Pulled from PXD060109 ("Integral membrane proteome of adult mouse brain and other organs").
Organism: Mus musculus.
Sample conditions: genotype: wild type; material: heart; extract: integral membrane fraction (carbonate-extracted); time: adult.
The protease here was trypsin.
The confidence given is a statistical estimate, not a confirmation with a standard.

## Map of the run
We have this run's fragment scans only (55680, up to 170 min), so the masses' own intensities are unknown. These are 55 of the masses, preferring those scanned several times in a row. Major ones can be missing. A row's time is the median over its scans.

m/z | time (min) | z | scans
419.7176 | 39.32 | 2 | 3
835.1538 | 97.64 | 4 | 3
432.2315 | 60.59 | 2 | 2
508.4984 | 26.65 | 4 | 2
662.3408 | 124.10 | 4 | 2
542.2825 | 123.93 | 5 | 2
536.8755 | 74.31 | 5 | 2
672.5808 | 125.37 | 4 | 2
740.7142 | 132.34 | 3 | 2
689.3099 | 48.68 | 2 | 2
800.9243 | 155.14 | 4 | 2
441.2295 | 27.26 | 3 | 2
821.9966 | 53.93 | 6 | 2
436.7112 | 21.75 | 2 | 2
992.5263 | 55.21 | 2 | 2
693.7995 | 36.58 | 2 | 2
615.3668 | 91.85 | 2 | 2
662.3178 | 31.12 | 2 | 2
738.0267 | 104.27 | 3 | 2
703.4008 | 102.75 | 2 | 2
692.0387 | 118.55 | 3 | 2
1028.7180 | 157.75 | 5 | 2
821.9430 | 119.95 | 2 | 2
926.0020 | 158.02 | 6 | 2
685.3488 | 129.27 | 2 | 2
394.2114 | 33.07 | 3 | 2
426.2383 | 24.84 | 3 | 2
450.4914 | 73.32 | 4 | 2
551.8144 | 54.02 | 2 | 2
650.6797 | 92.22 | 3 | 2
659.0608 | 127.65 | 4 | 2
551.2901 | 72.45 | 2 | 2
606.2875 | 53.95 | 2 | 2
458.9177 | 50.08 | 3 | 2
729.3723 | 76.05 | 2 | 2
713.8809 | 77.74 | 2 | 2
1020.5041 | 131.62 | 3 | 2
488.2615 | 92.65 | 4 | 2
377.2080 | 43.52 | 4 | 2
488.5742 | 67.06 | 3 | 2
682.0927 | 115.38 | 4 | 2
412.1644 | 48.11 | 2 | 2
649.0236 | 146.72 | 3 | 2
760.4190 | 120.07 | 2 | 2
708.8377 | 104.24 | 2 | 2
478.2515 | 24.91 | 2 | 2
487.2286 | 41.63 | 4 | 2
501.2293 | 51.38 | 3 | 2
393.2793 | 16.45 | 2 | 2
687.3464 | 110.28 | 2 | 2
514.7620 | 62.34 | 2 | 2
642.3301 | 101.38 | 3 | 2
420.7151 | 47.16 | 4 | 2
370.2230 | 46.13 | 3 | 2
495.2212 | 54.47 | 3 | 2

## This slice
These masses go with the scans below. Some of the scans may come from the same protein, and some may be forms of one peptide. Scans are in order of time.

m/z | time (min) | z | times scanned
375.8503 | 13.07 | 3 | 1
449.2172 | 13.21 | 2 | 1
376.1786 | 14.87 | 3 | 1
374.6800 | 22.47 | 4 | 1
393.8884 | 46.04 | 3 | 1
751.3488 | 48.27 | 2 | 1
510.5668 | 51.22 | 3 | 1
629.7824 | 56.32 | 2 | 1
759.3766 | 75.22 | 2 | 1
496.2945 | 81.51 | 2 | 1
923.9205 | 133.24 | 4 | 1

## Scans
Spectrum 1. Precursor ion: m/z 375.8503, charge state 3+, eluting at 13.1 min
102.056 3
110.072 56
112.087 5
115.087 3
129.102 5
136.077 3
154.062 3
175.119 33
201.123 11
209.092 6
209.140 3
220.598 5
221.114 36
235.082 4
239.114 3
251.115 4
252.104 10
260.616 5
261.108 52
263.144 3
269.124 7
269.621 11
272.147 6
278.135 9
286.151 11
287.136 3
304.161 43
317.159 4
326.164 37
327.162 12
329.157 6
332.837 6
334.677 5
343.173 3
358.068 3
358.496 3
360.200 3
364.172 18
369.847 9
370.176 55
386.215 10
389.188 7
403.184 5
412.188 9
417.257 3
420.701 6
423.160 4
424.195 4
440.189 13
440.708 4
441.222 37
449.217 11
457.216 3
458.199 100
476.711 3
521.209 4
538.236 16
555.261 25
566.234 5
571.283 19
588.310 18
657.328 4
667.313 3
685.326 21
Peptide candidates: {"ERGDINHER": "99%"}
Source protein: Sodium/potassium-transporting ATPase subunit beta-1 (Atp1b1, P14094)
Fragment assignments: a1 at 102.056; H immonium at 110.072; R-17 immonium at 112.087; y1 at 175.119; b4-18^2+ at 220.598; y3^2+ at 221.114; b2-17 at 269.124; y4-17^2+ at 269.621; y4^2+ at 278.135; b2 at 286.151; y2-17 at 287.136; y2 at 304.161; y5-17^2+ at 326.164; int(RGD) at 329.157; y8^3+ at 332.837; y5^2+ at 334.677; b3 at 343.173; parent-18^3+ at 369.847; parent-17^3+ at 370.176; b7-17^2+ at 403.184; y7-17^2+ at 412.188; y7^2+ at 420.701; y3-17 at 424.195; b4-18 at 440.189; y3 at 441.222; b4 at 458.199; y4-17 at 538.236; y4 at 555.261; b5 at 571.283; a6 at 657.328; b6-18 at 667.313; b6 at 685.326

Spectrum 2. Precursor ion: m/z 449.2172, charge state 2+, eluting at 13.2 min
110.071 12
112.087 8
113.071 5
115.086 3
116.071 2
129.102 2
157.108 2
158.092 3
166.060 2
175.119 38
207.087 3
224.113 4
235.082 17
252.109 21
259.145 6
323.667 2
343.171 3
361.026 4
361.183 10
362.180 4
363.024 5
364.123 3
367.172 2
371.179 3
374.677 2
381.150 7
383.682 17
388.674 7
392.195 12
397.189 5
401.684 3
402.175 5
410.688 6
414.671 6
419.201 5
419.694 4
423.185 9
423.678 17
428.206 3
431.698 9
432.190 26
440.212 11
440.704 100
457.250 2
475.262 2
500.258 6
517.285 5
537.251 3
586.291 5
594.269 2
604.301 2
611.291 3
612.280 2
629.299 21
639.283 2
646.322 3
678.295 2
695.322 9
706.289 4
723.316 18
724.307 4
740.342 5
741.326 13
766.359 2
Peptide candidates: {"NHERGER": "99%"}
Source protein: Sodium/potassium-transporting ATPase subunit beta-1 (Atp1b1, P14094)
Fragment assignments: H immonium at 110.071; R-17 immonium at 112.087; y1-18 at 157.108; y1-17 at 158.092; y1 at 175.119; a2 at 224.113; b2-17 at 235.082; b2 at 252.109; y4^2+ at 259.145; y5^2+ at 323.667; y3-18 at 343.171; y3 at 361.183; b3-17 at 364.123; b3 at 381.150; y6-17^2+ at 383.682; y6^2+ at 392.195; parent-18^2+ at 440.212; parent-17^2+ at 440.704; y4-17 at 500.258; y4 at 517.285; b4 at 537.251; b5 at 594.269; y5-17 at 629.299; y5 at 646.322; a6 at 695.322; b6-17 at 706.289; b6 at 723.316; y6-17 at 766.359

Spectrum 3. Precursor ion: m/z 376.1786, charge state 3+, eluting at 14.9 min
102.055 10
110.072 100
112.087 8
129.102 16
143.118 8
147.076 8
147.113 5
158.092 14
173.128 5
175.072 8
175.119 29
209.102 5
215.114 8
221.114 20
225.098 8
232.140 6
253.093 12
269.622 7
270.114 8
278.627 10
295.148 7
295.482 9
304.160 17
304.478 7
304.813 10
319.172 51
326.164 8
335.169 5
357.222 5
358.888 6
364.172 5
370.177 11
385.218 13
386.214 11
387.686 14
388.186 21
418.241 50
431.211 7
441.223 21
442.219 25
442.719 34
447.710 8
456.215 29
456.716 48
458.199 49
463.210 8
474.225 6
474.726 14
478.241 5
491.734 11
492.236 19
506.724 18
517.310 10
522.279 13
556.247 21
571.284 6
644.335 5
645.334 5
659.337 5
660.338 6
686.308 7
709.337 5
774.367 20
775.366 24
Compared with scan 1, the neutral mass is about 0.98 Da heavier. Shared peaks include scan 1's b4, b5, y1, y2, y3 and y3^2+. Shifted by that mass, divided by the ion's charge: that scan's b6 to 686.308, y4 to 556.247, y4^2+ to 278.627, y5^2+ to 335.169.
Peptide candidates: {"ERGDIN[+0.9840]HER": "98%"}
Source protein: Sodium/potassium-transporting ATPase subunit beta-1 (Atp1b1, P14094)
Fragment assignments: a1 at 102.055; H immonium at 110.072; R-17 immonium at 112.087; y1-17 at 158.092; y1 at 175.119; y3^2+ at 221.114; y4-18^2+ at 269.622; y4-17^2+ at 270.114; y4^2+ at 278.627; y2 at 304.160; y5-18^2+ at 326.164; y5^2+ at 335.169; parent-18^3+ at 370.177; y3 at 441.223; b4 at 458.199; y4 at 556.247; b5 at 571.284; b6 at 686.308

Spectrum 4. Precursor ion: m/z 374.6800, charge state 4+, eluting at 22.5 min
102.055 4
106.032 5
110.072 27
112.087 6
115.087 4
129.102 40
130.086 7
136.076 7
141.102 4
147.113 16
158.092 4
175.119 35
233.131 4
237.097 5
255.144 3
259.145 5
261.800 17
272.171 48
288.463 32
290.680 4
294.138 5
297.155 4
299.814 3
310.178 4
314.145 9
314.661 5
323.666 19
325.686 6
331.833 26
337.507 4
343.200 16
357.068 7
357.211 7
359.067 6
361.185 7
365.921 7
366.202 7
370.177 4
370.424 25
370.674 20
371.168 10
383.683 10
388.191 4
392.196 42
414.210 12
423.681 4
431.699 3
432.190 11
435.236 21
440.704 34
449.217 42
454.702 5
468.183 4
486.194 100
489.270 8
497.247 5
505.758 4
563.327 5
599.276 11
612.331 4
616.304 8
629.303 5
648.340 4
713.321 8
Compared with scan 2, the neutral mass is about 598.27 Da heavier. The peaks in common include scan 2's y1, y3, y4^2+, y5^2+ and y6^2+.
Peptide candidates: {"[+27.9949]-ERGDINHERGER": "80%"}
Source protein: Sodium/potassium-transporting ATPase subunit beta-1 (Atp1b1, P14094), if the peptide is right
Fragment assignments: E immonium at 102.055; H immonium at 110.072; R-17 immonium at 112.087; y1-17 at 158.092; y1 at 175.119; y4^2+ at 259.145; y6^3+ at 261.800; y7^3+ at 299.814; b2 at 314.145; y5-18^2+ at 314.661; y5^2+ at 323.666; y8^3+ at 337.507; y3 at 361.185; parent-18^4+ at 370.177; parent-17^4+ at 370.424; parent-17^4+ 13C at 370.674; b3 at 371.168; y6-17^2+ at 383.683; y6^2+ at 392.196; y7-17^2+ at 440.704; y7^2+ at 449.217; b4-18 at 468.183; b4 at 486.194; y8-17^2+ at 497.247; y8^2+ at 505.758; b5 at 599.276; y5-17 at 629.303; b6 at 713.321

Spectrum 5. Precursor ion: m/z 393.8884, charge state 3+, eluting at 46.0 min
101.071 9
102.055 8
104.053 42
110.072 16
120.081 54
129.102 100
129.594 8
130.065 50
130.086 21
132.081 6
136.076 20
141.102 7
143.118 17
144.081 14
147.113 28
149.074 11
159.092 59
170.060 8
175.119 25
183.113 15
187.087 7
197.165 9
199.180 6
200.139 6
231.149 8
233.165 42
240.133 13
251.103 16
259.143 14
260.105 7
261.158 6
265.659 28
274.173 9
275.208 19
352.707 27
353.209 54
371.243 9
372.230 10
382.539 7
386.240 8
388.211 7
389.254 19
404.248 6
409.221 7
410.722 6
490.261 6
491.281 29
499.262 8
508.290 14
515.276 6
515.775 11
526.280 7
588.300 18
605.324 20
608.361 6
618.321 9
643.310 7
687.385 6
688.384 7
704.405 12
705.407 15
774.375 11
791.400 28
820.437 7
Peptide candidates: {"KFIWNSEKK": "99%"}
Source protein: Sodium/potassium-transporting ATPase subunit beta-1 (Atp1b1, P14094)
Fragment assignments: E immonium at 102.055; F immonium at 120.081; y1-18 at 129.102; y2-17^2+ at 129.594; y1-17 at 130.086; y1 at 147.113; W immonium at 159.092; b2-17 at 259.143; y2 at 275.208; b3-18 at 371.243; b3-17 at 372.230; y3-18 at 386.240; parent-17^3+ at 388.211; b3 at 389.254; y3 at 404.248; y4 at 491.281; y8^2+ at 526.280; y5-17 at 588.300; y5 at 605.324; y6-17 at 774.375; y6 at 791.400

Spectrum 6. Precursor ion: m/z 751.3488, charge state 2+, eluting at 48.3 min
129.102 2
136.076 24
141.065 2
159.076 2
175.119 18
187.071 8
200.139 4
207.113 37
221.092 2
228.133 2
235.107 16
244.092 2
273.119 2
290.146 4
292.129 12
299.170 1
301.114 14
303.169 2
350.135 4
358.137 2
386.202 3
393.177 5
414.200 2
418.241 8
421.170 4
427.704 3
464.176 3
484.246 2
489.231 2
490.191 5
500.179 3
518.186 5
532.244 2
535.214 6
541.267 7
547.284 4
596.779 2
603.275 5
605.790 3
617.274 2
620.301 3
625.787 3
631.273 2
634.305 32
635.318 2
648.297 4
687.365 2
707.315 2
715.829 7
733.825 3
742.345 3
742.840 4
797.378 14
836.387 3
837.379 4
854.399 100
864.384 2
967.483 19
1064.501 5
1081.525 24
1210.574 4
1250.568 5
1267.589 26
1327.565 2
Peptide candidates: {"AYGENIGYSEKDR": "99%"}
Source protein: Sodium/potassium-transporting ATPase subunit beta-1 (Atp1b1, P14094)
Fragment assignments: Y immonium at 136.076; int(GE-28) at 159.076; y1 at 175.119; int(GE) at 187.071; int(NI-28) at 200.139; a2 at 207.113; int(YG) at 221.092; int(NI) at 228.133; b2 at 235.107; int(EN) at 244.092; y2-17 at 273.119; y2 at 290.146; b3 at 292.129; int(GEN) at 301.114; int(YGE) at 350.135; a4 at 393.177; int(GENI) at 414.200; y3 at 418.241; b4 at 421.170; y7^2+ at 427.704; int(YGEN) at 464.176; y8^2+ at 484.246; b5-17 at 518.186; b5 at 535.214; y9^2+ at 541.267; y4 at 547.284; y10-18^2+ at 596.779; y10^2+ at 605.790; a6 at 620.301; y11-17^2+ at 625.787; b6-17 at 631.273; b6 at 648.297; y12-17^2+ at 707.315; y12^2+ at 715.829; parent-18^2+ at 742.345; parent-17^2+ at 742.840; y6 at 797.378; y7-18 at 836.387; y7-17 at 837.379; y7 at 854.399; y8 at 967.483; y9-17 at 1064.501; y9 at 1081.525; y10 at 1210.574; y11-17 at 1250.568; y11 at 1267.589

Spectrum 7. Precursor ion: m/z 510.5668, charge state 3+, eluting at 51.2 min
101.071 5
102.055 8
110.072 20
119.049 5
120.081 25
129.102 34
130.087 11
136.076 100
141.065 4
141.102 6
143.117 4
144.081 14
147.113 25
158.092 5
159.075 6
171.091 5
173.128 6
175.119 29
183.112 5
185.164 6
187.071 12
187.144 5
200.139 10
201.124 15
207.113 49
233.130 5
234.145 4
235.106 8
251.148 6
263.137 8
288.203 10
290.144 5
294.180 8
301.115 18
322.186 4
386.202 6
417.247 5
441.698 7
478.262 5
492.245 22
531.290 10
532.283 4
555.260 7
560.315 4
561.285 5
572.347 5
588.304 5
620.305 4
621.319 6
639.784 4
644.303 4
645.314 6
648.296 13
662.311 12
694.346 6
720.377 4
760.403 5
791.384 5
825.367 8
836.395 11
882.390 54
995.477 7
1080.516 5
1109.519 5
Compared with scan 6, this peptide measures about 28.00 Da heavier. Shared peaks include scan 6's b2, b6, y1 and y2. Moved by the same mass, divided by the ion's charge: scan 6's y6 to 825.367, y7 to 882.390, y7^2+ to 441.698, y8 to 995.477, y9 to 1109.519.
Peptide candidates: {"AYGENIGYS[+27.9949]EKDR": "85%"}
Source protein: Sodium/potassium-transporting ATPase subunit beta-1 (Atp1b1, P14094)
Fragment assignments: E immonium at 102.055; Y immonium at 136.076; y1-17 at 158.092; int(GE-28) at 159.075; y1 at 175.119; int(GE) at 187.071; a2 at 207.113; b2 at 235.106; y2 at 290.144; int(GEN) at 301.115; y7^2+ at 441.698; y9^2+ at 555.260; y11-17^2+ at 639.784; y5-18 at 644.303; b6 at 648.296; y5 at 662.311; y6 at 825.367; y7 at 882.390; y8 at 995.477; y9 at 1109.519

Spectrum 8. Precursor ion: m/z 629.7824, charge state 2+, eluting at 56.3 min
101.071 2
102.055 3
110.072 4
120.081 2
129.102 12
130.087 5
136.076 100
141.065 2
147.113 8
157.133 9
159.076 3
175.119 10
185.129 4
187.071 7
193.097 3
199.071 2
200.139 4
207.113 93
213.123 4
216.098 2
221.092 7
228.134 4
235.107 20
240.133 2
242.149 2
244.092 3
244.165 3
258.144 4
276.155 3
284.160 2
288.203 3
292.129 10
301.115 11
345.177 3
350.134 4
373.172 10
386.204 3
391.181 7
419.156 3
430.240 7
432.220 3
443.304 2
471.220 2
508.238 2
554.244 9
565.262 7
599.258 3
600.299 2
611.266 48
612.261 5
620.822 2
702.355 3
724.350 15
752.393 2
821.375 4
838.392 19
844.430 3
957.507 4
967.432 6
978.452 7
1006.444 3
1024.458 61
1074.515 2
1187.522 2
Compared with scan 7, the neutral mass is about 271.13 Da lighter. Recurring here: that scan's b2. Shifted by that mass: scan 7's y5 to 391.181 (y3 here), y6 to 554.244 (y4 here), y7 to 611.266 (y5 here), y8 to 724.350 (y6 here), y9 to 838.392 (y7 here).
Peptide candidates: {"AYGENIGYS[+27.9949]EK": "90%"}
Source protein: Sodium/potassium-transporting ATPase subunit beta-1 (Atp1b1, P14094)
Fragment assignments: E immonium at 102.055; y1-18 at 129.102; y1-17 at 130.087; Y immonium at 136.076; y1 at 147.113; int(GE-28) at 159.076; int(GE) at 187.071; int(YG-28) at 193.097; int(NI-28) at 200.139; a2 at 207.113; int(EN-28) at 216.098; int(YG) at 221.092; int(NI) at 228.134; b2 at 235.107; int(EN) at 244.092; y2-18 at 258.144; y2 at 276.155; b3 at 292.129; int(GEN) at 301.115; int(YGE) at 350.134; y3-18 at 373.172; y3 at 391.181; y4 at 554.244; y5 at 611.266; y6 at 724.350; y7 at 838.392; y8 at 967.432; y9-18 at 1006.444; y9 at 1024.458; y10 at 1187.522

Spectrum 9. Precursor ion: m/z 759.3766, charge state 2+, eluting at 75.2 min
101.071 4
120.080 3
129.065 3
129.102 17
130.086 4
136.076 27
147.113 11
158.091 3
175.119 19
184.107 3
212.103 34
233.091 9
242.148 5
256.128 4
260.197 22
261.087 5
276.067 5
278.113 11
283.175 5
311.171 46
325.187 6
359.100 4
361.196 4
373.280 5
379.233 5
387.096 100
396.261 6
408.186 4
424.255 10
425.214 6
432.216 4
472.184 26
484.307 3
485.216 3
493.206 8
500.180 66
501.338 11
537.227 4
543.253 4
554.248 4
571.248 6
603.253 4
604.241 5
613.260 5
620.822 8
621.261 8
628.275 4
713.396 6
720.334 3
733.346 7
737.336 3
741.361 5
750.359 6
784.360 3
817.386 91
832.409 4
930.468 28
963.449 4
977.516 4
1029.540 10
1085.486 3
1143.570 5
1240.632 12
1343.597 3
Peptide candidates: {"YNPNVLPVQC[+57.0215]T[+27.9949]GK": "90%"}
Source protein: Sodium/potassium-transporting ATPase subunit beta-1 (Atp1b1, P14094)
Fragment assignments: Q immonium at 101.071; y1-18 at 129.102; y1-17 at 130.086; Y immonium at 136.076; y1 at 147.113; b2-17 at 261.087; b2 at 278.113; int(PNV) at 311.171; int(PVQ) at 325.187; int(PNVL) at 424.255; int(NPNV) at 425.214; b4-17 at 472.184; int(PVQC[+57.0215]) at 485.216; y4 at 493.206; b5-17 at 571.248; y5-18 at 603.253; y5-17 at 604.241; y11^2+ at 620.822; y5 at 621.261; y6 at 720.334; parent-18^2+ at 750.359; y7 at 817.386; y8 at 930.468; y9 at 1029.540; y10 at 1143.570; y11 at 1240.632

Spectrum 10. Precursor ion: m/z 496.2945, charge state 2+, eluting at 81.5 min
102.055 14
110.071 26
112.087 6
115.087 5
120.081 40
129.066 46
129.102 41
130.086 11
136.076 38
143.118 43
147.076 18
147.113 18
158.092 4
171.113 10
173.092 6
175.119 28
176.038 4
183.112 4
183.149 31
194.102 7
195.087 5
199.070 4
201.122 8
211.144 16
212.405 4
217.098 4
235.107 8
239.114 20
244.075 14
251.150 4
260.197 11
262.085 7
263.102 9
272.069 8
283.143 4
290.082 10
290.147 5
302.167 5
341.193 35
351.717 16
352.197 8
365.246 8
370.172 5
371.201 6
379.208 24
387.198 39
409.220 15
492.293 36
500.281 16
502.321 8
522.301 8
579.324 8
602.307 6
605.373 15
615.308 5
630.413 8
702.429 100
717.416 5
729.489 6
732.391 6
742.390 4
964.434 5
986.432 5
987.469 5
Peptide candidates: {"FDVKIEIK": "90%"}
Source protein: Sodium/potassium-transporting ATPase subunit beta-1 (Atp1b1, P14094)
Fragment assignments: E immonium at 102.055; F immonium at 120.081; y1-18 at 129.102; y1-17 at 130.086; y1 at 147.113; a2 at 235.107; y2 at 260.197; b2 at 263.102; y6^2+ at 365.246; y4 at 502.321; y5 at 630.413; y6 at 729.489; b6 at 732.391

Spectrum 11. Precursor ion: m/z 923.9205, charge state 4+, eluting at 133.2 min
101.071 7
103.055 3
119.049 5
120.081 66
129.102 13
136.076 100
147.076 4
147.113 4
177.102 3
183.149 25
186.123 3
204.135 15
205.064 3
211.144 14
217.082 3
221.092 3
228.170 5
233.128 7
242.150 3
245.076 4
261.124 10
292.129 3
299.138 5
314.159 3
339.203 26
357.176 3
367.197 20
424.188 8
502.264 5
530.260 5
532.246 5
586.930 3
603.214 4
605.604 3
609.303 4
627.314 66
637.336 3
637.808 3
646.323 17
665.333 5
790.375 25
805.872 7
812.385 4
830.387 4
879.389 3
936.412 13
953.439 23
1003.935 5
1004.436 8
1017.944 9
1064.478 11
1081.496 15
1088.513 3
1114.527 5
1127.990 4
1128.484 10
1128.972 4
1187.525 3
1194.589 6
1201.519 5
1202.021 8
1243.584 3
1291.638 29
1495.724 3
Peptide candidates: {"DEDKDKVGNIEYFGM[+15.9949]GGYYGFPLQYYPYYGK": "99%"}
Source protein: Sodium/potassium-transporting ATPase subunit beta-1 (Atp1b1, P14094)
Fragment assignments: Q immonium at 101.071; F immonium at 120.081; y1-18 at 129.102; Y immonium at 136.076; y1 at 147.113; int(PL-28) at 183.149; y2-18 at 186.123; y2 at 204.135; int(GM[+15.9949]) at 205.064; int(PL) at 211.144; a2 at 217.082; int(GY) at 221.092; int(KV) at 228.170; int(YP-28) at 233.128; int(LQ) at 242.150; b2 at 245.076; int(YP) at 261.124; int(QY) at 292.129; y5^2+ at 314.159; int(PLQ) at 339.203; int(NIE) at 357.176; y3 at 367.197; int(YYP) at 424.188; int(PLQY) at 502.264; y4 at 530.260; b16^3+ at 605.604; y5 at 627.314; y10-17^2+ at 637.808; y10^2+ at 646.323; int(PLQYY) at 665.333; y6 at 790.375; b14^2+ at 805.872; b7-18 at 812.385; b7 at 830.387; b15^2+ at 879.389; b17^2+ at 936.412; y7 at 953.439; b18^2+ at 1017.944; y8-17 at 1064.478; y8 at 1081.496; b10 at 1114.527; b20^2+ at 1127.990; b20^2+ 13C at 1128.484; y9 at 1194.589; b21^2+ at 1201.519; b21^2+ 13C at 1202.021; b11 at 1243.584; y10 at 1291.638; y12 at 1495.724

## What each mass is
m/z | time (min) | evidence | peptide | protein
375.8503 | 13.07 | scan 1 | ERGDINHER | Atp1b1
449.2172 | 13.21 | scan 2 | NHERGER | Atp1b1
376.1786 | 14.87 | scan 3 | ERGDIN[+0.9840]HER | Atp1b1
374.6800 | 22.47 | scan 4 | [+27.9949]-ERGDINHERGER (uncertain) | Atp1b1, if the peptide is right
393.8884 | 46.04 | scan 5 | KFIWNSEKK | Atp1b1
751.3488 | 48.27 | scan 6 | AYGENIGYSEKDR | Atp1b1
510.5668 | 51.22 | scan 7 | AYGENIGYS[+27.9949]EKDR | Atp1b1
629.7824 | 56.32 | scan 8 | AYGENIGYS[+27.9949]EK | Atp1b1
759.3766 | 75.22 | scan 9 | YNPNVLPVQC[+57.0215]T[+27.9949]GK | Atp1b1
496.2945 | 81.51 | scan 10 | FDVKIEIK | Atp1b1
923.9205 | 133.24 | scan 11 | DEDKDKVGNIEYFGM[+15.9949]GGYYGFPLQYYPYYGK | Atp1b1

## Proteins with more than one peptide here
- Scans 1, 2, 3, 5, 6, 7, 8, 9, 10 and 11: 8 peptides of Sodium/potassium-transporting ATPase subunit beta-1 (Atp1b1, P14094). These scans cover residues 14-22, 135-146, 205-217, 219-249, 279-291 and 296-303 of its 304 residues. Scan 4 may belong here too.